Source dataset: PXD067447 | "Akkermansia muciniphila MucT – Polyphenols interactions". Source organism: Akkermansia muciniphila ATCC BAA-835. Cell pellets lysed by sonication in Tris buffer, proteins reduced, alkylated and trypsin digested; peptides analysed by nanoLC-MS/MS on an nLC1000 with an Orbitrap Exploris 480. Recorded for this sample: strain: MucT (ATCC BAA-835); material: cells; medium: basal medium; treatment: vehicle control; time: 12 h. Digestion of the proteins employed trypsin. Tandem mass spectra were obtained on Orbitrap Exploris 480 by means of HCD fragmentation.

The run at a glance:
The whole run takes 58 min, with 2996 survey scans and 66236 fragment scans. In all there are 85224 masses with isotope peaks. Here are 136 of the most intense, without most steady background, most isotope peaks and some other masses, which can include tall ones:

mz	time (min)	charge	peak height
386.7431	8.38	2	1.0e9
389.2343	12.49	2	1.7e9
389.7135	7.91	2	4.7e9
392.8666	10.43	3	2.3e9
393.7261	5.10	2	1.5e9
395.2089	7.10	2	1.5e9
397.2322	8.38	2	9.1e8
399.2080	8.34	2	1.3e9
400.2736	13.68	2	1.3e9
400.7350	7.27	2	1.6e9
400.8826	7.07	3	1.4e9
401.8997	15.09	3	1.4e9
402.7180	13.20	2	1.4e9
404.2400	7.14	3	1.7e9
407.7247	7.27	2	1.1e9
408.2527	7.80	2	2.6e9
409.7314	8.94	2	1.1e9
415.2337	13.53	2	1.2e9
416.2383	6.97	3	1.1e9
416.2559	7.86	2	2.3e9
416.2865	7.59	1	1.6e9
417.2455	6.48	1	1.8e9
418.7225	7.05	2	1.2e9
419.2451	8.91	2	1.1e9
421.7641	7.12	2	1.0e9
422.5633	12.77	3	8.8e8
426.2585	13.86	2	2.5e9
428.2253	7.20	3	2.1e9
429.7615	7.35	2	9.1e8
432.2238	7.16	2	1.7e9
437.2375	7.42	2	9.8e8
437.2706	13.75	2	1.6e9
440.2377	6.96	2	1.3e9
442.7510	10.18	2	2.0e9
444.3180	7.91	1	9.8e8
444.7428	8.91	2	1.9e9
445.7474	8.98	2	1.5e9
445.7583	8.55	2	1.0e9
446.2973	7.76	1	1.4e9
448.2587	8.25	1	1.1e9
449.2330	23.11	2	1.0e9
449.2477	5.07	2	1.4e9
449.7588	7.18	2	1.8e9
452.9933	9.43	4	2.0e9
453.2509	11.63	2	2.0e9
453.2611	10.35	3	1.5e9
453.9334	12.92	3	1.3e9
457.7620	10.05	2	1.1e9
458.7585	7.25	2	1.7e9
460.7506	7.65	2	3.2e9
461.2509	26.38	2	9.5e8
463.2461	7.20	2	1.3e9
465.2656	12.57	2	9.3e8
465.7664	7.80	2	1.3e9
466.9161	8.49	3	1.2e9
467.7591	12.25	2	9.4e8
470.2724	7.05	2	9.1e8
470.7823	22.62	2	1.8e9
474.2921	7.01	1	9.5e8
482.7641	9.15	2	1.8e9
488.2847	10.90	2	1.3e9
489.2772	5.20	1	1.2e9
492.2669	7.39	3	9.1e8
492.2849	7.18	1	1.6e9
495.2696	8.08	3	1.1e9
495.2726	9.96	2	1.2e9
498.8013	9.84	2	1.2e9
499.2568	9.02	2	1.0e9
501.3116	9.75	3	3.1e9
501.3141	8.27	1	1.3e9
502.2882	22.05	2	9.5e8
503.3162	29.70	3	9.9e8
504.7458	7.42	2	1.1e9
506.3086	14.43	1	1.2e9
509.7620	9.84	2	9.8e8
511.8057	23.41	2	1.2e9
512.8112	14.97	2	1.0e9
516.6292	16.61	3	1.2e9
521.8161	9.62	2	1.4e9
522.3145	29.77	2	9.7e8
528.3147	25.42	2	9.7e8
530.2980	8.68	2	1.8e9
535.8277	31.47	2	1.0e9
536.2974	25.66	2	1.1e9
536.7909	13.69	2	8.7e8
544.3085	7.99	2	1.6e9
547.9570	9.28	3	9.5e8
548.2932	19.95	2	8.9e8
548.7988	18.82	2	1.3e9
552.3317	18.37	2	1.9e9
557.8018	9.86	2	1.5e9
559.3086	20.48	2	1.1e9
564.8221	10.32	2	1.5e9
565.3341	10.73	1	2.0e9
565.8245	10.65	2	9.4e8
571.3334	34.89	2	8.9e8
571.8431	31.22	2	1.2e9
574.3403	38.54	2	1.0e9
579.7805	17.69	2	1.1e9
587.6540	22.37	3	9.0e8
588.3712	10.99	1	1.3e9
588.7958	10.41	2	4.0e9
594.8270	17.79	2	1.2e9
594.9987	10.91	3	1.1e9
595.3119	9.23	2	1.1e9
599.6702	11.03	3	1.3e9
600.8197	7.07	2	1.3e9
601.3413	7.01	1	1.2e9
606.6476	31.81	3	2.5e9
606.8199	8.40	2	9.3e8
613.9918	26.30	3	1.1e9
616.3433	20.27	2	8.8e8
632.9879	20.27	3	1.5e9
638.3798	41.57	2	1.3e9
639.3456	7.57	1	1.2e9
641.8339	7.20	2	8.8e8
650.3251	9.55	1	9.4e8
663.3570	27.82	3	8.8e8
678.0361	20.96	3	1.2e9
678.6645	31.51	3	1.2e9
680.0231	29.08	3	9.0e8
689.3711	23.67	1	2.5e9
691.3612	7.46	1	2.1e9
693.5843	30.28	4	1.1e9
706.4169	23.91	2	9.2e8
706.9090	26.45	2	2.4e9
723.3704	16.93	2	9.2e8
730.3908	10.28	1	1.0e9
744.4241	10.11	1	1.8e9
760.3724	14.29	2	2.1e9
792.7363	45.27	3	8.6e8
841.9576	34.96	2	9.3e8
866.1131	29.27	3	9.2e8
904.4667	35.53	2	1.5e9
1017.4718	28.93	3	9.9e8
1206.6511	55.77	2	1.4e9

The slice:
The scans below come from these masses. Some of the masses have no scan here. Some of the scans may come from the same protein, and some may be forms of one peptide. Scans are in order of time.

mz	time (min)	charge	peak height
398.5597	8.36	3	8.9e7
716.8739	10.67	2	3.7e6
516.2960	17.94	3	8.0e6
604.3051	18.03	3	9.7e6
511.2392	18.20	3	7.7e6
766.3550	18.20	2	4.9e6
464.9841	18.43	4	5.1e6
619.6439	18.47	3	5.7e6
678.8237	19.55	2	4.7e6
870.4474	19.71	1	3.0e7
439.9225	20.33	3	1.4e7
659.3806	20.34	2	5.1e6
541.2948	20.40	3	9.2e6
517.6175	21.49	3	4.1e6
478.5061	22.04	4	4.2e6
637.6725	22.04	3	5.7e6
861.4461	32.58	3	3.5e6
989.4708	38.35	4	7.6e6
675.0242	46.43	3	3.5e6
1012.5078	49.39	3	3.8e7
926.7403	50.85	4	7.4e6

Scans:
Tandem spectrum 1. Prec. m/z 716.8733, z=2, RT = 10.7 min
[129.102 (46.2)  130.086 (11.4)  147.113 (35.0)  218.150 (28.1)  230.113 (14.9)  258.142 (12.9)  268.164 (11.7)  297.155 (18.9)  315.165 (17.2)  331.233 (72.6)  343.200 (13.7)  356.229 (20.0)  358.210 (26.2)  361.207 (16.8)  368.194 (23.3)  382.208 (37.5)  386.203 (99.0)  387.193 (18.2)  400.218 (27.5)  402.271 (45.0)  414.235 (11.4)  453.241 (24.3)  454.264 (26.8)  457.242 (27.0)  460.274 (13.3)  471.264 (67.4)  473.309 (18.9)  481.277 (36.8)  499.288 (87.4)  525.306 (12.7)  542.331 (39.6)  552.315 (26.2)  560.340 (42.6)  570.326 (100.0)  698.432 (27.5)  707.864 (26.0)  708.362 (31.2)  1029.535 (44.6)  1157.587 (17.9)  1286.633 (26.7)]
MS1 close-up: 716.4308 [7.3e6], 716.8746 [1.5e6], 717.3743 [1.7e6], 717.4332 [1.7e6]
Putative peptide: ATLALRNSSDQEK - probable, 90%
Protein: Enterotoxin (Amuc_0216, B2UMB0)
Assigned peaks:
[129.102 (46.2)(y1-H2O)  130.086 (11.4)(y1-NH3)  147.113 (35.0)(y1)  218.150 (28.1)(?)  230.113 (14.9)(?)  258.142 (12.9)(y2-H2O)  268.164 (11.7)(b3-H2O)  297.155 (18.9)(?)  315.165 (17.2)(?)  331.233 (72.6)(?)  343.200 (13.7)(?)  356.229 (20.0)(?)  358.210 (26.2)(?)  361.207 (16.8)(?)  368.194 (23.3)(?)  382.208 (37.5)(?)  386.203 (99.0)(y3-H2O)  387.193 (18.2)(y3-NH3)  400.218 (27.5)(?)  402.271 (45.0)(?)  414.235 (11.4)(b8++)  453.241 (24.3)(?)  454.264 (26.8)(?)  457.242 (27.0)(?)  460.274 (13.3)(?)  471.264 (67.4)(int(LRNS))  473.309 (18.9)(?)  481.277 (36.8)(?)  499.288 (87.4)(?)  525.306 (12.7)(?)  542.331 (39.6)(?)  552.315 (26.2)(?)  560.340 (42.6)(?)  570.326 (100.0)(?)  698.432 (27.5)(?)  707.864 (26.0)(precursor-H2O++)  708.362 (31.2)(precursor-NH3++)  1029.535 (44.6)(b10)  1157.587 (17.9)(b11)  1286.633 (26.7)(b12)]

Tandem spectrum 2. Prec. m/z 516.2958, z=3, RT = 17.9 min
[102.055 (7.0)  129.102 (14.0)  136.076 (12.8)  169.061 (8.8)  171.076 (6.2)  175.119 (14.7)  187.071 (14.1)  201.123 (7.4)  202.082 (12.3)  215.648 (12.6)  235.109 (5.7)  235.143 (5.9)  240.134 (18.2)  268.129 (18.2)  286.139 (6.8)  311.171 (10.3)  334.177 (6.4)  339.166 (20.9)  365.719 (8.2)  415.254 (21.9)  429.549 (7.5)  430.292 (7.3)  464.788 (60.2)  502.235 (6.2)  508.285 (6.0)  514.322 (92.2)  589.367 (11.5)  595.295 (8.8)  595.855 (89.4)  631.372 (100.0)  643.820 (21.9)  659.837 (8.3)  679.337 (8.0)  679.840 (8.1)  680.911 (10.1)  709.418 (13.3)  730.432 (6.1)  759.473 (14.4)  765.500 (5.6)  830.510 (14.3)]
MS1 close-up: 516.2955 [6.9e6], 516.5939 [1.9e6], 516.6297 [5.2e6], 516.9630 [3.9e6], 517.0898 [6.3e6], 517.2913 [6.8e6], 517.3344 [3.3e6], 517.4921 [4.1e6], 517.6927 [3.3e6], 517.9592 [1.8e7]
Putative peptide: EGVAYVVVGKDVRR - confident, 99%
Protein: tRNA-specific 2-thiouridylase MnmA (mnmA, B2UPK4)
Assigned peaks:
[102.055 (7.0)(a1)  129.102 (14.0)(?)  136.076 (12.8)(Y immonium)  169.061 (8.8)(b2-H2O)  171.076 (6.2)(?)  175.119 (14.7)(y1)  187.071 (14.1)(b2)  201.123 (7.4)(?)  202.082 (12.3)(?)  215.648 (12.6)(y3++)  235.109 (5.7)(int(AY))  235.143 (5.9)(?)  240.134 (18.2)(?)  268.129 (18.2)(b3-H2O)  286.139 (6.8)(b3)  311.171 (10.3)(?)  334.177 (6.4)(int(VAY))  339.166 (20.9)(b4-H2O)  365.719 (8.2)(y6++)  415.254 (21.9)(y7++)  429.549 (7.5)(?)  430.292 (7.3)(y3)  464.788 (60.2)(y8++)  502.235 (6.2)(b5-H2O)  508.285 (6.0)(?)  514.322 (92.2)(y9++)  589.367 (11.5)(?)  595.295 (8.8)(?)  595.855 (89.4)(y10++)  631.372 (100.0)(y11++)  643.820 (21.9)(?)  659.837 (8.3)(?)  679.337 (8.0)(?)  679.840 (8.1)(?)  680.911 (10.1)(y12++)  709.418 (13.3)(y13++)  730.432 (6.1)(y6)  759.473 (14.4)(?)  765.500 (5.6)(?)  830.510 (14.3)(?)]

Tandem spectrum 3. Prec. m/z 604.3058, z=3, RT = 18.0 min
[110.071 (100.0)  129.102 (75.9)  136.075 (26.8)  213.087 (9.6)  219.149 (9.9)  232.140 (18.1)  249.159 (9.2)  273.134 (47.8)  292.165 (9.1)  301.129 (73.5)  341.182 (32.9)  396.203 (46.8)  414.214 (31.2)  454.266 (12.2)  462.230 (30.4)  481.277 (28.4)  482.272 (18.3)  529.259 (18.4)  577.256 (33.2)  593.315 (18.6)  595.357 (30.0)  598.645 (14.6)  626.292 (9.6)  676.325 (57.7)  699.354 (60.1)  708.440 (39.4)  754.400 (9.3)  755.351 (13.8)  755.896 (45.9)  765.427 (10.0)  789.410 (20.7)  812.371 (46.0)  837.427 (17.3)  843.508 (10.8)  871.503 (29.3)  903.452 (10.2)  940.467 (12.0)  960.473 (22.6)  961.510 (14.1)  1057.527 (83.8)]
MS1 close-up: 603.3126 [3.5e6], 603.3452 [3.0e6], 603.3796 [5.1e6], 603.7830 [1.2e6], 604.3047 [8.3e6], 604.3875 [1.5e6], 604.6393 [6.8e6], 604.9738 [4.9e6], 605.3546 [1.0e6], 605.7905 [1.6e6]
Putative peptide: HYLPDKPGNIVDTEGR - confident, 99%
Protein: tRNA-specific 2-thiouridylase MnmA (mnmA, B2UPK4)
Assigned peaks:
[110.071 (100.0)(H immonium)  129.102 (75.9)(?)  136.075 (26.8)(Y immonium)  213.087 (9.6)(int(PD))  219.149 (9.9)(?)  232.140 (18.1)(y2)  249.159 (9.2)(?)  273.134 (47.8)(a2)  292.165 (9.1)(?)  301.129 (73.5)(b2)  341.182 (32.9)(int(PDK))  396.203 (46.8)(b3-H2O)  414.214 (31.2)(b3)  454.266 (12.2)(int(LPDK))  462.230 (30.4)(y4)  481.277 (28.4)(int(PGNIV))  482.272 (18.3)(?)  529.259 (18.4)(?)  577.256 (33.2)(y5)  593.315 (18.6)(y11++)  595.357 (30.0)(?)  598.645 (14.6)(?)  626.292 (9.6)(b5)  676.325 (57.7)(y6)  699.354 (60.1)(y13++)  708.440 (39.4)(?)  754.400 (9.3)(?)  755.351 (13.8)(?)  755.896 (45.9)(y14++)  765.427 (10.0)(?)  789.410 (20.7)(y7)  812.371 (46.0)(?)  837.427 (17.3)(y15++)  843.508 (10.8)(?)  871.503 (29.3)(?)  903.452 (10.2)(y8)  940.467 (12.0)(?)  960.473 (22.6)(y9)  961.510 (14.1)(?)  1057.527 (83.8)(y10)]
Probable co-eluting peptide: LRPDLIYKGPMNHEK (3+, m/z 604.33): b4 482.272; b5 595.357; b6 708.440; y6 755.351; y7 812.371; b7 871.503; y8 940.467

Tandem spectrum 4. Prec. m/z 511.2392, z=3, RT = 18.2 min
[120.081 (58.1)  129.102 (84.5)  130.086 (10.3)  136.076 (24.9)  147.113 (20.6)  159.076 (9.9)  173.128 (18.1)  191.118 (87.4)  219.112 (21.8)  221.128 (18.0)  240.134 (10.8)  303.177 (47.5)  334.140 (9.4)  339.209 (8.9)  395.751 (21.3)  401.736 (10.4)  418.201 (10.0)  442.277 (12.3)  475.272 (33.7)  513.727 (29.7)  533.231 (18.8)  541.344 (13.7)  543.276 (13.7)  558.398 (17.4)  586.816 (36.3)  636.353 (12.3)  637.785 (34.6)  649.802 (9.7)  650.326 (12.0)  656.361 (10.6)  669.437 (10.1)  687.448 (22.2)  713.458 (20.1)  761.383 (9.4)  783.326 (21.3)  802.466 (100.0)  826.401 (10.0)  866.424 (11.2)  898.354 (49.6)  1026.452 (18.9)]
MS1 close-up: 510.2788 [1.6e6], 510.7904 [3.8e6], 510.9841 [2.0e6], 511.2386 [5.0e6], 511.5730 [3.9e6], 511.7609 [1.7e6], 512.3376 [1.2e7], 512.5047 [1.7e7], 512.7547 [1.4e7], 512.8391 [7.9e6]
Putative peptide: GSITFKDSYDDQR - confident, 99%
Protein: Enterotoxin (Amuc_0216, B2UMB0)
Assigned peaks:
[120.081 (58.1)(F immonium)  129.102 (84.5)(?)  130.086 (10.3)(?)  136.076 (24.9)(Y immonium)  147.113 (20.6)(?)  159.076 (9.9)(?)  173.128 (18.1)(?)  191.118 (87.4)(?)  219.112 (21.8)(?)  221.128 (18.0)(?)  240.134 (10.8)(b3-H2O)  303.177 (47.5)(y2)  334.140 (9.4)(?)  339.209 (8.9)(?)  395.751 (21.3)(?)  401.736 (10.4)(?)  418.201 (10.0)(y3)  442.277 (12.3)(?)  475.272 (33.7)(?)  513.727 (29.7)(y8++)  533.231 (18.8)(y4)  541.344 (13.7)(?)  543.276 (13.7)(?)  558.398 (17.4)(?)  586.816 (36.3)(?)  636.353 (12.3)(?)  637.785 (34.6)(y10++)  649.802 (9.7)(?)  650.326 (12.0)(?)  656.361 (10.6)(?)  669.437 (10.1)(?)  687.448 (22.2)(?)  713.458 (20.1)(?)  761.383 (9.4)(?)  783.326 (21.3)(y6)  802.466 (100.0)(?)  826.401 (10.0)(?)  866.424 (11.2)(?)  898.354 (49.6)(y7)  1026.452 (18.9)(y8)]

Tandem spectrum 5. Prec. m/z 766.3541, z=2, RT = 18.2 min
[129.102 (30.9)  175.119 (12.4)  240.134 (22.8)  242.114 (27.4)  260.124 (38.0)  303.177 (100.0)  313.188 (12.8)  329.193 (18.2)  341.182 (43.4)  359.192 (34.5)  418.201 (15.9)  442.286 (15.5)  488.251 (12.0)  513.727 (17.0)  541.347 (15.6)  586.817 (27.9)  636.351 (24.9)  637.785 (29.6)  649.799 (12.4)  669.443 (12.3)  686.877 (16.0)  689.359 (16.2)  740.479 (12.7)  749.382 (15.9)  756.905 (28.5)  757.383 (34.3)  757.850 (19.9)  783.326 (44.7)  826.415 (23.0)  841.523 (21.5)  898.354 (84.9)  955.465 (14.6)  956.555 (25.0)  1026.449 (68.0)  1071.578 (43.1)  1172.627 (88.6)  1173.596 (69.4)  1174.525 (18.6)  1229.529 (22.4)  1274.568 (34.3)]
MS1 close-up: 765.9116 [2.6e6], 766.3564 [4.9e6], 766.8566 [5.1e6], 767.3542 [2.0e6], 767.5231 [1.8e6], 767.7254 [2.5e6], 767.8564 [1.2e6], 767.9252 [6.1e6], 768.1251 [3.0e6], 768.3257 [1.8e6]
Same neutral mass as scan 4, in a different charge state and at about the same time. Recurring here: that scan's y2, y3, y6, y7, y8, y8++ and y10++.
Putative peptide: GSITFKDSYDDQR - confident, 99%
Protein: Enterotoxin (Amuc_0216, B2UMB0)
Assigned peaks:
[129.102 (30.9)(?)  175.119 (12.4)(y1)  240.134 (22.8)(b3-H2O)  242.114 (27.4)(?)  260.124 (38.0)(?)  303.177 (100.0)(y2)  313.188 (12.8)(?)  329.193 (18.2)(?)  341.182 (43.4)(b4-H2O)  359.192 (34.5)(b4)  418.201 (15.9)(y3)  442.286 (15.5)(?)  488.251 (12.0)(b5-H2O)  513.727 (17.0)(y8++)  541.347 (15.6)(?)  586.817 (27.9)(?)  636.351 (24.9)(?)  637.785 (29.6)(y10++)  649.799 (12.4)(?)  669.443 (12.3)(?)  686.877 (16.0)(?)  689.359 (16.2)(?)  740.479 (12.7)(?)  749.382 (15.9)(b7)  756.905 (28.5)(?)  757.383 (34.3)(?)  757.850 (19.9)(?)  783.326 (44.7)(y6)  826.415 (23.0)(?)  841.523 (21.5)(?)  898.354 (84.9)(y7)  955.465 (14.6)(?)  956.555 (25.0)(?)  1026.449 (68.0)(y8)  1071.578 (43.1)(?)  1172.627 (88.6)(?)  1173.596 (69.4)(?)  1174.525 (18.6)(?)  1229.529 (22.4)(b11)  1274.568 (34.3)(y10)]

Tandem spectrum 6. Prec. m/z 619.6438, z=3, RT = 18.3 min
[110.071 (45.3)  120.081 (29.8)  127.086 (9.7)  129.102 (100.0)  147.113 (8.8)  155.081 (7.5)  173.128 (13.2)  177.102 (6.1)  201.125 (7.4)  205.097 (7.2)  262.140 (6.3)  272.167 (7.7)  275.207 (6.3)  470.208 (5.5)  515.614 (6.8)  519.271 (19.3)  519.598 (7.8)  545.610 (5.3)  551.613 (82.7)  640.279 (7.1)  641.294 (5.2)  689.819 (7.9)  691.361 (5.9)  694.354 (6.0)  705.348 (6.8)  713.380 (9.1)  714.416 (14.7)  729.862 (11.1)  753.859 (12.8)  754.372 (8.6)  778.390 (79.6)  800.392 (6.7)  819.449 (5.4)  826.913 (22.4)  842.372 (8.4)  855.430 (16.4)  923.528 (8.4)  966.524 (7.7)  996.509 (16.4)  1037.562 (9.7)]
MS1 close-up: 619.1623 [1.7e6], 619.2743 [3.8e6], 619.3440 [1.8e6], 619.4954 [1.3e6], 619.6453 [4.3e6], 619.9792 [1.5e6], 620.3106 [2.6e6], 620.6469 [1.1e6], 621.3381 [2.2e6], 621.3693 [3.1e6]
Putative peptide: FGPPAC[Propionamide]MPRDPENVKK - likely, 65%
Protein: Enterotoxin (Amuc_0216, B2UMB0), if the peptide is right
Assigned peaks:
[110.071 (45.3)(?)  120.081 (29.8)(F immonium)  127.086 (9.7)(?)  129.102 (100.0)(y1-H2O)  147.113 (8.8)(y1)  155.081 (7.5)(?)  173.128 (13.2)(?)  177.102 (6.1)(a2)  201.125 (7.4)(?)  205.097 (7.2)(b2)  262.140 (6.3)(?)  272.167 (7.7)(?)  275.207 (6.3)(y2)  470.208 (5.5)(?)  515.614 (6.8)(?)  519.271 (19.3)(?)  519.598 (7.8)(?)  545.610 (5.3)(?)  551.613 (82.7)(y14+++)  640.279 (7.1)(?)  641.294 (5.2)(?)  689.819 (7.9)(?)  691.361 (5.9)(?)  694.354 (6.0)(y11++)  705.348 (6.8)(?)  713.380 (9.1)(?)  714.416 (14.7)(y6)  729.862 (11.1)(y12++)  753.859 (12.8)(?)  754.372 (8.6)(?)  778.390 (79.6)(y13++)  800.392 (6.7)(?)  819.449 (5.4)(?)  826.913 (22.4)(y14++)  842.372 (8.4)(?)  855.430 (16.4)(y15++)  923.528 (8.4)(?)  966.524 (7.7)(?)  996.509 (16.4)(?)  1037.562 (9.7)(?)]

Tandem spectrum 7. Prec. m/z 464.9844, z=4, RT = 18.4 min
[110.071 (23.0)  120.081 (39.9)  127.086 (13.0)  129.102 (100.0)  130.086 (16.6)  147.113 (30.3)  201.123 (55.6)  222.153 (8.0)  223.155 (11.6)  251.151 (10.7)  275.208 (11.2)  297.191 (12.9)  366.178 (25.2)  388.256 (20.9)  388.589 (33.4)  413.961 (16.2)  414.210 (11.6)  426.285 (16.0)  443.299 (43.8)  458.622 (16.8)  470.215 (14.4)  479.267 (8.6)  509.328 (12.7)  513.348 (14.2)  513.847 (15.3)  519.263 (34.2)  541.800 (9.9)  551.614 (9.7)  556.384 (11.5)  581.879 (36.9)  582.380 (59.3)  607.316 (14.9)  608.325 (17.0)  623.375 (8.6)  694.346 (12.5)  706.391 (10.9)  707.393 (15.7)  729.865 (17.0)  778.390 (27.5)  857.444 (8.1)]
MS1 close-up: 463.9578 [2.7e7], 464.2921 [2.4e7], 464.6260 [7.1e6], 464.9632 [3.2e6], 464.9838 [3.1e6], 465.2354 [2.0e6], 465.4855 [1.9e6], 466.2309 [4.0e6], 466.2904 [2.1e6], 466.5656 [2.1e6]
Putative peptide: FGPPAC[Propionamide]MPRDPENVKK - probable, 90%
Protein: Enterotoxin (Amuc_0216, B2UMB0)
Assigned peaks:
[110.071 (23.0)(?)  120.081 (39.9)(F immonium)  127.086 (13.0)(?)  129.102 (100.0)(y1-H2O)  130.086 (16.6)(y1-NH3)  147.113 (30.3)(y1)  201.123 (55.6)(?)  222.153 (8.0)(?)  223.155 (11.6)(?)  251.151 (10.7)(?)  275.208 (11.2)(y2)  297.191 (12.9)(?)  366.178 (25.2)(?)  388.256 (20.9)(?)  388.589 (33.4)(?)  413.961 (16.2)(y14++++)  414.210 (11.6)(y14++++ M+1)  426.285 (16.0)(?)  443.299 (43.8)(?)  458.622 (16.8)(?)  470.215 (14.4)(?)  479.267 (8.6)(?)  509.328 (12.7)(?)  513.348 (14.2)(?)  513.847 (15.3)(?)  519.263 (34.2)(y13+++)  541.800 (9.9)(y9++)  551.614 (9.7)(y14+++)  556.384 (11.5)(?)  581.879 (36.9)(?)  582.380 (59.3)(?)  607.316 (14.9)(y10++)  608.325 (17.0)(?)  623.375 (8.6)(?)  694.346 (12.5)(y11++)  706.391 (10.9)(?)  707.393 (15.7)(?)  729.865 (17.0)(y12++)  778.390 (27.5)(y13++)  857.444 (8.1)(?)]

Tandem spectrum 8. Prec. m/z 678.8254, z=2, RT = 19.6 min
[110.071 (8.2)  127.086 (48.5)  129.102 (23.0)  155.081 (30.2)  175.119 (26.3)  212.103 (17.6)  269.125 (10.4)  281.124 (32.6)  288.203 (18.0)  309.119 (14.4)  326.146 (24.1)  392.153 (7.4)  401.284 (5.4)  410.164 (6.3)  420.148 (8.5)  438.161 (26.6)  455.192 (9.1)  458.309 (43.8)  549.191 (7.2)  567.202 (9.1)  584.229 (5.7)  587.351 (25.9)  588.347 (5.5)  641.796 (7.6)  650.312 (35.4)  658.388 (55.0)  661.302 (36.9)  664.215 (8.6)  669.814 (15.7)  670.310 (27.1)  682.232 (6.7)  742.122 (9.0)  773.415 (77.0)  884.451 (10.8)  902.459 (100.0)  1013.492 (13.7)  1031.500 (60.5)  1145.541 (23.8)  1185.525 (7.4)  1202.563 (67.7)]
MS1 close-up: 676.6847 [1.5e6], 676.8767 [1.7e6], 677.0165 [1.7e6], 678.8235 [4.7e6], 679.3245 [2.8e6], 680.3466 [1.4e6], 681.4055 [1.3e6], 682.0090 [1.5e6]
Putative peptide: GPGNEEDAEGIIR - confident, 99%
Protein: Enterotoxin (Amuc_0216, B2UMB0)
Assigned peaks:
[110.071 (8.2)(?)  127.086 (48.5)(a2)  129.102 (23.0)(?)  155.081 (30.2)(b2)  175.119 (26.3)(y1)  212.103 (17.6)(b3)  269.125 (10.4)(int(PGN))  281.124 (32.6)(?)  288.203 (18.0)(y2)  309.119 (14.4)(b4-NH3)  326.146 (24.1)(b4)  392.153 (7.4)(?)  401.284 (5.4)(y3)  410.164 (6.3)(?)  420.148 (8.5)(?)  438.161 (26.6)(b5-NH3)  455.192 (9.1)(b5)  458.309 (43.8)(y4)  549.191 (7.2)(?)  567.202 (9.1)(b6-NH3)  584.229 (5.7)(b6)  587.351 (25.9)(y5)  588.347 (5.5)(?)  641.796 (7.6)(y12-NH3++)  650.312 (35.4)(y12++)  658.388 (55.0)(y6)  661.302 (36.9)(?)  664.215 (8.6)(?)  669.814 (15.7)(precursor-H2O++)  670.310 (27.1)(precursor-NH3++)  682.232 (6.7)(b7-NH3)  742.122 (9.0)(?)  773.415 (77.0)(y7)  884.451 (10.8)(y8-H2O)  902.459 (100.0)(y8)  1013.492 (13.7)(y9-H2O)  1031.500 (60.5)(y9)  1145.541 (23.8)(y10)  1185.525 (7.4)(?)  1202.563 (67.7)(y11)]

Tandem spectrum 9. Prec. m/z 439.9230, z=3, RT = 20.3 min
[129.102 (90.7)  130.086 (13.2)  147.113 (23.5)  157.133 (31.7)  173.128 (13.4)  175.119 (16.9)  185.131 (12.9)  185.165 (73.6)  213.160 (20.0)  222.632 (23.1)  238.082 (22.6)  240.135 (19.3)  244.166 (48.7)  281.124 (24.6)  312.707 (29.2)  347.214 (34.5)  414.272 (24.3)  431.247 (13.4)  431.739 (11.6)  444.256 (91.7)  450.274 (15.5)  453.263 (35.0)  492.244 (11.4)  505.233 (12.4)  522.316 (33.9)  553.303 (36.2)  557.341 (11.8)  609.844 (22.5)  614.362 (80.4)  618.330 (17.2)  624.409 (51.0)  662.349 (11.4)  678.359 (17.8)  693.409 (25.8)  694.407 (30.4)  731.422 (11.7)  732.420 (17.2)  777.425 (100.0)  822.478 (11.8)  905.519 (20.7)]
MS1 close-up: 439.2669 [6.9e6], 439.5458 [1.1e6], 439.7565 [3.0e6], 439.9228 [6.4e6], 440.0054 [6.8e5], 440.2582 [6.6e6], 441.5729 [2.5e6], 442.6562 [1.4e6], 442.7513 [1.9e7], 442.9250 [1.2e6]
Putative peptide: VLAEKYGLPTAR - confident, 99%
Protein: tRNA-specific 2-thiouridylase MnmA (mnmA, B2UPK4)
Assigned peaks:
[129.102 (90.7)(?)  130.086 (13.2)(?)  147.113 (23.5)(?)  157.133 (31.7)(?)  173.128 (13.4)(?)  175.119 (16.9)(y1)  185.131 (12.9)(?)  185.165 (73.6)(a2)  213.160 (20.0)(b2)  222.632 (23.1)(y4++)  238.082 (22.6)(?)  240.135 (19.3)(?)  244.166 (48.7)(?)  281.124 (24.6)(?)  312.707 (29.2)(?)  347.214 (34.5)(?)  414.272 (24.3)(?)  431.247 (13.4)(?)  431.739 (11.6)(?)  444.256 (91.7)(y4)  450.274 (15.5)(?)  453.263 (35.0)(y8++)  492.244 (11.4)(int(AEKY))  505.233 (12.4)(?)  522.316 (33.9)(?)  553.303 (36.2)(y10++)  557.341 (11.8)(y5)  609.844 (22.5)(y11++)  614.362 (80.4)(y6)  618.330 (17.2)(?)  624.409 (51.0)(?)  662.349 (11.4)(?)  678.359 (17.8)(?)  693.409 (25.8)(?)  694.407 (30.4)(?)  731.422 (11.7)(?)  732.420 (17.2)(?)  777.425 (100.0)(y7)  822.478 (11.8)(?)  905.519 (20.7)(y8)]

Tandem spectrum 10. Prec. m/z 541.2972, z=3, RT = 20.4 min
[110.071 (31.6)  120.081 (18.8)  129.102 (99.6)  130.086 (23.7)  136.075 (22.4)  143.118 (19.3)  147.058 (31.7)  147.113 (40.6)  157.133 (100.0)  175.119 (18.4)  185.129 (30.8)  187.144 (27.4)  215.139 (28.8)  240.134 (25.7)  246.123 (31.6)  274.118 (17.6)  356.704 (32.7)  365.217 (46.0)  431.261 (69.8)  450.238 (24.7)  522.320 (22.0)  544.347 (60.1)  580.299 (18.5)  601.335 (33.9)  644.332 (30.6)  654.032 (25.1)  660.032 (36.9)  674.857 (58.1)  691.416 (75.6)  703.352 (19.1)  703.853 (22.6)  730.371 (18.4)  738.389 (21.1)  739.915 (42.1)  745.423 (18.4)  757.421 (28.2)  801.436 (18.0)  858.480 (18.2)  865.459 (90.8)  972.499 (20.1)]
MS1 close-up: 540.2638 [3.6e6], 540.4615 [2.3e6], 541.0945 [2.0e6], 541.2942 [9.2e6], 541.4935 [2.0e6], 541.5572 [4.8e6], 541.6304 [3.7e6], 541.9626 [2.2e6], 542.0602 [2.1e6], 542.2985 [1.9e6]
Putative peptide: KKDSQGIC[Propionamide]FIGQVK - probable, 90%
Protein: tRNA-specific 2-thiouridylase MnmA (mnmA, B2UPK4)
Assigned peaks:
[110.071 (31.6)(?)  120.081 (18.8)(F immonium)  129.102 (99.6)(b2++)  130.086 (23.7)(y1-NH3)  136.075 (22.4)(?)  143.118 (19.3)(?)  147.058 (31.7)(?)  147.113 (40.6)(y1)  157.133 (100.0)(?)  175.119 (18.4)(?)  185.129 (30.8)(?)  187.144 (27.4)(?)  215.139 (28.8)(?)  240.134 (25.7)(?)  246.123 (31.6)(?)  274.118 (17.6)(?)  356.704 (32.7)(?)  365.217 (46.0)(?)  431.261 (69.8)(y4)  450.238 (24.7)(?)  522.320 (22.0)(?)  544.347 (60.1)(y5)  580.299 (18.5)(?)  601.335 (33.9)(?)  644.332 (30.6)(b6)  654.032 (25.1)(?)  660.032 (36.9)(?)  674.857 (58.1)(?)  691.416 (75.6)(y6)  703.352 (19.1)(?)  703.853 (22.6)(?)  730.371 (18.4)(?)  738.389 (21.1)(b13++)  739.915 (42.1)(?)  745.423 (18.4)(?)  757.421 (28.2)(b7)  801.436 (18.0)(?)  858.480 (18.2)(?)  865.459 (90.8)(y7)  972.499 (20.1)(?)]

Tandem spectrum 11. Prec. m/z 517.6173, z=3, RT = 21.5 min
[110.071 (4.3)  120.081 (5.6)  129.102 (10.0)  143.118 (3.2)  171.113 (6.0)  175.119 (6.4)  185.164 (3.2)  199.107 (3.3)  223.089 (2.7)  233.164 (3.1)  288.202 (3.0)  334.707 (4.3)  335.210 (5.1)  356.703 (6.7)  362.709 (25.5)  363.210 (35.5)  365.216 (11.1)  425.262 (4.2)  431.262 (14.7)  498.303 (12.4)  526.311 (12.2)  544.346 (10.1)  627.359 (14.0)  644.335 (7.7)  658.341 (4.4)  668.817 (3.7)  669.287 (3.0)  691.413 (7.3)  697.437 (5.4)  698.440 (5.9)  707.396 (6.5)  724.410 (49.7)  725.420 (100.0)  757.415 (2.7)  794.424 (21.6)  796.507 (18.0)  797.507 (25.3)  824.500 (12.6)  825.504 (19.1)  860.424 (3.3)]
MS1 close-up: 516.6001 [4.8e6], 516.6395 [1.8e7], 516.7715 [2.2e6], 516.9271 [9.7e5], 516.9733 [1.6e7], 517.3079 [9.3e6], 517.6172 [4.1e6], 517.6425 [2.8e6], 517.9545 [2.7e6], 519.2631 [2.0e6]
Compared with scan 10, this peptide measures about 71.04 Da lighter. The peaks in common include scan 10's b2++, b6, b7, y4, y5 and y6. Moved by the same mass: scan 10's y7 to 794.424.
Putative peptide: KKDSQGICFIGQVK - probable, 90%
Protein: tRNA-specific 2-thiouridylase MnmA (mnmA, B2UPK4)
Assigned peaks:
[110.071 (4.3)(?)  120.081 (5.6)(F immonium)  129.102 (10.0)(b2++)  143.118 (3.2)(?)  171.113 (6.0)(?)  175.119 (6.4)(?)  185.164 (3.2)(?)  199.107 (3.3)(?)  223.089 (2.7)(?)  233.164 (3.1)(?)  288.202 (3.0)(?)  334.707 (4.3)(?)  335.210 (5.1)(?)  356.703 (6.7)(?)  362.709 (25.5)(?)  363.210 (35.5)(?)  365.216 (11.1)(?)  425.262 (4.2)(?)  431.262 (14.7)(y4)  498.303 (12.4)(?)  526.311 (12.2)(?)  544.346 (10.1)(y5)  627.359 (14.0)(?)  644.335 (7.7)(b6)  658.341 (4.4)(?)  668.817 (3.7)(?)  669.287 (3.0)(?)  691.413 (7.3)(y6)  697.437 (5.4)(?)  698.440 (5.9)(?)  707.396 (6.5)(?)  724.410 (49.7)(?)  725.420 (100.0)(?)  757.415 (2.7)(b7)  794.424 (21.6)(y7)  796.507 (18.0)(?)  797.507 (25.3)(?)  824.500 (12.6)(?)  825.504 (19.1)(?)  860.424 (3.3)(b8)]

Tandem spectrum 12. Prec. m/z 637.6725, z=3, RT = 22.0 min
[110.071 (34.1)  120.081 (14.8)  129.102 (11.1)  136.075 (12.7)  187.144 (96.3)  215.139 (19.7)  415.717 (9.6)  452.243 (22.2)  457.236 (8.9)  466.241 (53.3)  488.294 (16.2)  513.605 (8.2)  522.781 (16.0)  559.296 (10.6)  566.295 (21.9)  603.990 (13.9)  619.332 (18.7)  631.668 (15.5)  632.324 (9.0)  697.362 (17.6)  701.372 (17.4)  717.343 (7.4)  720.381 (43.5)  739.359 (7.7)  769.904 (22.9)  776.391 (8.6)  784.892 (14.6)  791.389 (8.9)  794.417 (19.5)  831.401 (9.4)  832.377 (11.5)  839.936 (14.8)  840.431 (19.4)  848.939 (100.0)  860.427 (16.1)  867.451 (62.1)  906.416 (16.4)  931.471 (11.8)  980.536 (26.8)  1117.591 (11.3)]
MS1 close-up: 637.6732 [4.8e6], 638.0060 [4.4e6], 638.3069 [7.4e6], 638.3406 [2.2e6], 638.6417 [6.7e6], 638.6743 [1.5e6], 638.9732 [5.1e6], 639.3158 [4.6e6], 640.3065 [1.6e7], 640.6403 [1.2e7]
Putative peptide: TLGTHNGLHLFTMGQRK - confident, 99%
Protein: tRNA-specific 2-thiouridylase MnmA (mnmA, B2UPK4)
Assigned peaks:
[110.071 (34.1)(H immonium)  120.081 (14.8)(F immonium)  129.102 (11.1)(y1-H2O)  136.075 (12.7)(?)  187.144 (96.3)(a2)  215.139 (19.7)(b2)  415.717 (9.6)(?)  452.243 (22.2)(?)  457.236 (8.9)(b9-H2O++)  466.241 (53.3)(b9++)  488.294 (16.2)(y4)  513.605 (8.2)(?)  522.781 (16.0)(b10++)  559.296 (10.6)(y9++)  566.295 (21.9)(y15+++)  603.990 (13.9)(y16+++)  619.332 (18.7)(y5)  631.668 (15.5)(precursor-H2O+++)  632.324 (9.0)(?)  697.362 (17.6)(?)  701.372 (17.4)(y12++)  717.343 (7.4)(?)  720.381 (43.5)(y6)  739.359 (7.7)(?)  769.904 (22.9)(y13++)  776.391 (8.6)(?)  784.892 (14.6)(?)  791.389 (8.9)(?)  794.417 (19.5)(b8)  831.401 (9.4)(?)  832.377 (11.5)(?)  839.936 (14.8)(y15-H2O++)  840.431 (19.4)(y15-NH3++)  848.939 (100.0)(y15++)  860.427 (16.1)(?)  867.451 (62.1)(y7)  906.416 (16.4)(?)  931.471 (11.8)(b9)  980.536 (26.8)(y8)  1117.591 (11.3)(y9)]
Probable co-eluting peptide: GSGRPLEYFDEETREK (3+, m/z 638.30): b7 697.362; y6 791.389; b8 860.427; y7 906.416

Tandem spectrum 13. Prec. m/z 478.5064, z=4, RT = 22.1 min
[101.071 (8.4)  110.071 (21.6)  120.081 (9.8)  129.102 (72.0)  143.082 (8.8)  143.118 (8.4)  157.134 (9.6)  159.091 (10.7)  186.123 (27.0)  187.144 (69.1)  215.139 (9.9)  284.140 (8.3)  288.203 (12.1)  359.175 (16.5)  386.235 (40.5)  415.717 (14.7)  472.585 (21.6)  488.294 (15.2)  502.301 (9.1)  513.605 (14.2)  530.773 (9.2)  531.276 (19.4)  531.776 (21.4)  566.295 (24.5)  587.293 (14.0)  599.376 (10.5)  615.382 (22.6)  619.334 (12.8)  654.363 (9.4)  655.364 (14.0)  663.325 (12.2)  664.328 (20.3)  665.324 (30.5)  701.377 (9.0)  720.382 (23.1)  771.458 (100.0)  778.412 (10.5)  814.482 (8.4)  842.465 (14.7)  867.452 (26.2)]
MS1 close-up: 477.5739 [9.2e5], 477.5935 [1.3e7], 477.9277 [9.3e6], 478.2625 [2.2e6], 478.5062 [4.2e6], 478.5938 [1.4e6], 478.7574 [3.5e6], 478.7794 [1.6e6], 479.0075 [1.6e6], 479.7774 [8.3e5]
Same neutral mass as scan 12, at another charge and at about the same time. The peaks in common include that scan's b2, y4, y5, y6, y7, y12++ and y15+++.
Putative peptide: TLGTHNGLHLFTMGQRK - probable, 90%
Protein: tRNA-specific 2-thiouridylase MnmA (mnmA, B2UPK4)
Assigned peaks:
[101.071 (8.4)(Q immonium)  110.071 (21.6)(H immonium)  120.081 (9.8)(F immonium)  129.102 (72.0)(y1-H2O)  143.082 (8.8)(?)  143.118 (8.4)(?)  157.134 (9.6)(?)  159.091 (10.7)(?)  186.123 (27.0)(?)  187.144 (69.1)(a2)  215.139 (9.9)(b2)  284.140 (8.3)(?)  288.203 (12.1)(?)  359.175 (16.5)(?)  386.235 (40.5)(?)  415.717 (14.7)(?)  472.585 (21.6)(?)  488.294 (15.2)(y4)  502.301 (9.1)(?)  513.605 (14.2)(y13+++)  530.773 (9.2)(?)  531.276 (19.4)(?)  531.776 (21.4)(?)  566.295 (24.5)(y15+++)  587.293 (14.0)(?)  599.376 (10.5)(?)  615.382 (22.6)(?)  619.334 (12.8)(y5)  654.363 (9.4)(?)  655.364 (14.0)(?)  663.325 (12.2)(b7-H2O)  664.328 (20.3)(?)  665.324 (30.5)(?)  701.377 (9.0)(y12++)  720.382 (23.1)(y6)  771.458 (100.0)(?)  778.412 (10.5)(?)  814.482 (8.4)(?)  842.465 (14.7)(?)  867.452 (26.2)(y7)]

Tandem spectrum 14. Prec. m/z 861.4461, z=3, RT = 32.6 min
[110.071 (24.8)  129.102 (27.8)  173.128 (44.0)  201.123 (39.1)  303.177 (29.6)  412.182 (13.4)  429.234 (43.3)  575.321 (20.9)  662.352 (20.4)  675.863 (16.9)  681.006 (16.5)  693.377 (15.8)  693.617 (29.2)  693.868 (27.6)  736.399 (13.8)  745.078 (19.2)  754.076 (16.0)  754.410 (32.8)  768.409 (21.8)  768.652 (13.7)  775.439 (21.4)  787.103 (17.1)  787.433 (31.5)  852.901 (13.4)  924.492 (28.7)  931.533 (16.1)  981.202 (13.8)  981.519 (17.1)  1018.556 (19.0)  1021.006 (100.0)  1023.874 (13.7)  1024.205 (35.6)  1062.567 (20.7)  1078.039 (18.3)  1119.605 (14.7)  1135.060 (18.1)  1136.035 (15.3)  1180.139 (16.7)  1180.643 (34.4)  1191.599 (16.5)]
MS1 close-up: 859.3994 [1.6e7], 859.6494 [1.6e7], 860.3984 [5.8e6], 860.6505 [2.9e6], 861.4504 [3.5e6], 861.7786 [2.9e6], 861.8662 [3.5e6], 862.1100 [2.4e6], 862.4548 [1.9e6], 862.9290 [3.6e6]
Putative peptide: SILDIPANVKGSITFKDSYDDQR - possible, 60%
Protein: Enterotoxin (Amuc_0216, B2UMB0), if the peptide is right
Assigned peaks:
[110.071 (24.8)(?)  129.102 (27.8)(?)  173.128 (44.0)(a2)  201.123 (39.1)(b2)  303.177 (29.6)(y2)  412.182 (13.4)(?)  429.234 (43.3)(b4)  575.321 (20.9)(?)  662.352 (20.4)(?)  675.863 (16.9)(?)  681.006 (16.5)(?)  693.377 (15.8)(?)  693.617 (29.2)(?)  693.868 (27.6)(?)  736.399 (13.8)(?)  745.078 (19.2)(?)  754.076 (16.0)(?)  754.410 (32.8)(?)  768.409 (21.8)(?)  768.652 (13.7)(?)  775.439 (21.4)(?)  787.103 (17.1)(?)  787.433 (31.5)(?)  852.901 (13.4)(?)  924.492 (28.7)(?)  931.533 (16.1)(?)  981.202 (13.8)(?)  981.519 (17.1)(?)  1018.556 (19.0)(?)  1021.006 (100.0)(y18++)  1023.874 (13.7)(?)  1024.205 (35.6)(?)  1062.567 (20.7)(?)  1078.039 (18.3)(?)  1119.605 (14.7)(?)  1135.060 (18.1)(y20++)  1136.035 (15.3)(?)  1180.139 (16.7)(?)  1180.643 (34.4)(?)  1191.599 (16.5)(y21++)]

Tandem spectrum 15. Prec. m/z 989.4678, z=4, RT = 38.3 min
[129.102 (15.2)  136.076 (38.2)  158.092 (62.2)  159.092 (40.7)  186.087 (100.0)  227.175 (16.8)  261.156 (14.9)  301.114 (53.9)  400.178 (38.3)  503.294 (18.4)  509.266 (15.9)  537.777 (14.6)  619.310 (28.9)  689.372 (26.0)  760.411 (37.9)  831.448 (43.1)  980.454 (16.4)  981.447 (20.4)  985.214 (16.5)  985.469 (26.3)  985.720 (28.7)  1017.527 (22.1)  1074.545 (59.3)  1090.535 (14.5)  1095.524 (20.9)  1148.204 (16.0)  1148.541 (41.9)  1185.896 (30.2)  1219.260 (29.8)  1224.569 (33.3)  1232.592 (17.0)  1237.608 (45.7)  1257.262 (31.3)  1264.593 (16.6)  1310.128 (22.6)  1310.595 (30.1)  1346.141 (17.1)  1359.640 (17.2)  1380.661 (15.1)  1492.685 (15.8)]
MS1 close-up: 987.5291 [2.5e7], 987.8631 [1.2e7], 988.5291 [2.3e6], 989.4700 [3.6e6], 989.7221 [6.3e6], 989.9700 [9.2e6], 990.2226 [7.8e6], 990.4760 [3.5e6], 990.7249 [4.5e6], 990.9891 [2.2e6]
Putative peptide: NADVLDDVHWVGGNPWNKETNEGAVYGWAAWNKNK - probable, 90%
Protein: Enterotoxin (Amuc_0216, B2UMB0)
Assigned peaks:
[129.102 (15.2)(y1-H2O)  136.076 (38.2)(Y immonium)  158.092 (62.2)(a2)  159.092 (40.7)(W immonium)  186.087 (100.0)(b2)  227.175 (16.8)(?)  261.156 (14.9)(y2)  301.114 (53.9)(b3)  400.178 (38.3)(b4)  503.294 (18.4)(y4)  509.266 (15.9)(y8++)  537.777 (14.6)(y9++)  619.310 (28.9)(y10++)  689.372 (26.0)(y5)  760.411 (37.9)(y6)  831.448 (43.1)(y7)  980.454 (16.4)(?)  981.447 (20.4)(?)  985.214 (16.5)(precursor-NH3++++)  985.469 (26.3)(precursor-NH3++++ M+1)  985.720 (28.7)(precursor-NH3++++ M+2)  1017.527 (22.1)(y8)  1074.545 (59.3)(y9)  1090.535 (14.5)(y19++)  1095.524 (20.9)(?)  1148.204 (16.0)(y30+++)  1148.541 (41.9)(y30+++ M+1)  1185.896 (30.2)(y31+++)  1219.260 (29.8)(?)  1224.569 (33.3)(?)  1232.592 (17.0)(?)  1237.608 (45.7)(y10)  1257.262 (31.3)(y33+++)  1264.593 (16.6)(b11)  1310.128 (22.6)(?)  1310.595 (30.1)(?)  1346.141 (17.1)(y24++)  1359.640 (17.2)(b25++)  1380.661 (15.1)(?)  1492.685 (15.8)(b14)]

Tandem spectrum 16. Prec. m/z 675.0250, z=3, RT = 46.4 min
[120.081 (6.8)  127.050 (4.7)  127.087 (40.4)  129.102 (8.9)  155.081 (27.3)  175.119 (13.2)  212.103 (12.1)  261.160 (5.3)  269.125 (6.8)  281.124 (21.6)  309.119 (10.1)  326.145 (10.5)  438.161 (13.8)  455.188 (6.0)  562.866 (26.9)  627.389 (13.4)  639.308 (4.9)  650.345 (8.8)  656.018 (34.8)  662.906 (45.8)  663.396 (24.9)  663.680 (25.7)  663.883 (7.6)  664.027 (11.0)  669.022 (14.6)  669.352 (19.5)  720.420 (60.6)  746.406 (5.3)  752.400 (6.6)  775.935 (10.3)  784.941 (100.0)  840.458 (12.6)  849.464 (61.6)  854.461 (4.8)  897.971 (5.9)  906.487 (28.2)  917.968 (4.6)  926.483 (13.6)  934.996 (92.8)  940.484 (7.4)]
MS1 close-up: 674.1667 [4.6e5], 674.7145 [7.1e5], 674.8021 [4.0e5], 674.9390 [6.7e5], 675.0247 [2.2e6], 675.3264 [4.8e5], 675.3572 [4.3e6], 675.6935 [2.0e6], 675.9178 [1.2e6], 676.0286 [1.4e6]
Relative to scan 8, this peptide measures about 666.42 Da heavier. The peaks in common include that scan's b2, b3, b4, b5 and y1.
Putative peptide: GPGNEEDAEGIIRVLNALR - confident, 99%
Protein: Enterotoxin (Amuc_0216, B2UMB0)
Assigned peaks:
[120.081 (6.8)(?)  127.050 (4.7)(?)  127.087 (40.4)(a2)  129.102 (8.9)(?)  155.081 (27.3)(b2)  175.119 (13.2)(y1)  212.103 (12.1)(b3)  261.160 (5.3)(?)  269.125 (6.8)(int(PGN))  281.124 (21.6)(?)  309.119 (10.1)(b4-NH3)  326.145 (10.5)(b4)  438.161 (13.8)(b5-NH3)  455.188 (6.0)(b5)  562.866 (26.9)(y10++)  627.389 (13.4)(y11++)  639.308 (4.9)(?)  650.345 (8.8)(?)  656.018 (34.8)(y18+++)  662.906 (45.8)(y12++)  663.396 (24.9)(?)  663.680 (25.7)(?)  663.883 (7.6)(?)  664.027 (11.0)(?)  669.022 (14.6)(precursor-H2O+++)  669.352 (19.5)(precursor-NH3+++)  720.420 (60.6)(y13++)  746.406 (5.3)(?)  752.400 (6.6)(?)  775.935 (10.3)(y14-H2O++)  784.941 (100.0)(y14++)  840.458 (12.6)(y15-H2O++)  849.464 (61.6)(y15++)  854.461 (4.8)(?)  897.971 (5.9)(y16-NH3++)  906.487 (28.2)(y16++)  917.968 (4.6)(?)  926.483 (13.6)(y17-NH3++)  934.996 (92.8)(y17++)  940.484 (7.4)(?)]

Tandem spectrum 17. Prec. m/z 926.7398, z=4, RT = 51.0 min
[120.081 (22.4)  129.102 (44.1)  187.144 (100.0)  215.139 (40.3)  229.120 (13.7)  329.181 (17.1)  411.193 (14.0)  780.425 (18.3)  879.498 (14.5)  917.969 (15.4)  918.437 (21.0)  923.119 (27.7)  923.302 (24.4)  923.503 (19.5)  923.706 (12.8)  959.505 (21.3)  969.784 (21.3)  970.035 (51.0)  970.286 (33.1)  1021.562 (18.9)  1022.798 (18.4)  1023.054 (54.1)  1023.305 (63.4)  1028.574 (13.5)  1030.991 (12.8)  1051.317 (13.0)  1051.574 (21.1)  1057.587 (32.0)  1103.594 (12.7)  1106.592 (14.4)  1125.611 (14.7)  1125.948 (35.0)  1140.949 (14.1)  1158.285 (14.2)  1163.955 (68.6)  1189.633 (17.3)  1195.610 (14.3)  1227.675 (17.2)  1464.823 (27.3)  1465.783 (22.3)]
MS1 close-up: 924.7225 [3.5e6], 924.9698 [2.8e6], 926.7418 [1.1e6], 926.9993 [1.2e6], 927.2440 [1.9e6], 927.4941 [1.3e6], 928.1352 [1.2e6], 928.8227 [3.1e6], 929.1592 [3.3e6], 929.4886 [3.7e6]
Putative peptide: TLDGFSGSSVNIDKEISFTLKPFEVLVYEGGKVK - possible, 60%
Protein: Enterotoxin (Amuc_0216, B2UMB0), if the peptide is right
Assigned peaks:
[120.081 (22.4)(F immonium)  129.102 (44.1)(y1-H2O)  187.144 (100.0)(a2)  215.139 (40.3)(b2)  229.120 (13.7)(?)  329.181 (17.1)(?)  411.193 (14.0)(?)  780.425 (18.3)(y7)  879.498 (14.5)(y8)  917.969 (15.4)(?)  918.437 (21.0)(?)  923.119 (27.7)(?)  923.302 (24.4)(?)  923.503 (19.5)(?)  923.706 (12.8)(?)  959.505 (21.3)(?)  969.784 (21.3)(?)  970.035 (51.0)(?)  970.286 (33.1)(?)  1021.562 (18.9)(?)  1022.798 (18.4)(?)  1023.054 (54.1)(?)  1023.305 (63.4)(?)  1028.574 (13.5)(y28+++)  1030.991 (12.8)(?)  1051.317 (13.0)(?)  1051.574 (21.1)(?)  1057.587 (32.0)(y29+++)  1103.594 (12.7)(?)  1106.592 (14.4)(y30+++)  1125.611 (14.7)(y31+++)  1125.948 (35.0)(y31+++ M+1)  1140.949 (14.1)(?)  1158.285 (14.2)(?)  1163.955 (68.6)(y32+++)  1189.633 (17.3)(?)  1195.610 (14.3)(?)  1227.675 (17.2)(?)  1464.823 (27.3)(y13)  1465.783 (22.3)(?)]

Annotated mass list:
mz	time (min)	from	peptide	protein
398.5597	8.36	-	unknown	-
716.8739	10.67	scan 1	ATLALRNSSDQEK	Enterotoxin (B2UMB0)
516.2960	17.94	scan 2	EGVAYVVVGKDVRR	mnmA
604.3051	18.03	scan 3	HYLPDKPGNIVDTEGR	mnmA
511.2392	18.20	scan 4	GSITFKDSYDDQR	Enterotoxin (B2UMB0)
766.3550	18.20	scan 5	GSITFKDSYDDQR	Enterotoxin (B2UMB0)
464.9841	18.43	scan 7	FGPPAC[Propionamide]MPRDPENVKK	Enterotoxin (B2UMB0)
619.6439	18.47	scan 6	FGPPAC[Propionamide]MPRDPENVKK (uncertain)	Enterotoxin (B2UMB0), if the peptide is right
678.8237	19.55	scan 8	GPGNEEDAEGIIR	Enterotoxin (B2UMB0)
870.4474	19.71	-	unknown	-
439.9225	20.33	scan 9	VLAEKYGLPTAR	mnmA
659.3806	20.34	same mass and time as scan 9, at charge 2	VLAEKYGLPTAR	mnmA
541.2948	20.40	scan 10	KKDSQGIC[Propionamide]FIGQVK	mnmA
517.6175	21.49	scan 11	KKDSQGICFIGQVK	mnmA
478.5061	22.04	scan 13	TLGTHNGLHLFTMGQRK	mnmA
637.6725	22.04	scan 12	TLGTHNGLHLFTMGQRK	mnmA
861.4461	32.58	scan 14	SILDIPANVKGSITFKDSYDDQR (uncertain)	Enterotoxin (B2UMB0), if the peptide is right
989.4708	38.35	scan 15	NADVLDDVHWVGGNPWNKETNEGAVYGWAAWNKNK	Enterotoxin (B2UMB0)
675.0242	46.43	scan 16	GPGNEEDAEGIIRVLNALR	Enterotoxin (B2UMB0)
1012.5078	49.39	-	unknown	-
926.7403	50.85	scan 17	TLDGFSGSSVNIDKEISFTLKPFEVLVYEGGKVK (uncertain)	Enterotoxin (B2UMB0), if the peptide is right

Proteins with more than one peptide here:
- Scans 1, 4, 5, 7, 8, 15 and 16: 6 peptides of Enterotoxin (Amuc_0216, B2UMB0). These scans cover residues 578-596, 676-691, 734-781 and 799-811 of its 845 residues. Scans 6, 14 and 17 may belong here too.
- Scans 2, 3, 9, 10, 11, 12 and 13: 5 peptides of tRNA-specific 2-thiouridylase MnmA (mnmA, B2UPK4). These scans cover residues 176-201, 208-240 and 249-262 of its 357 residues.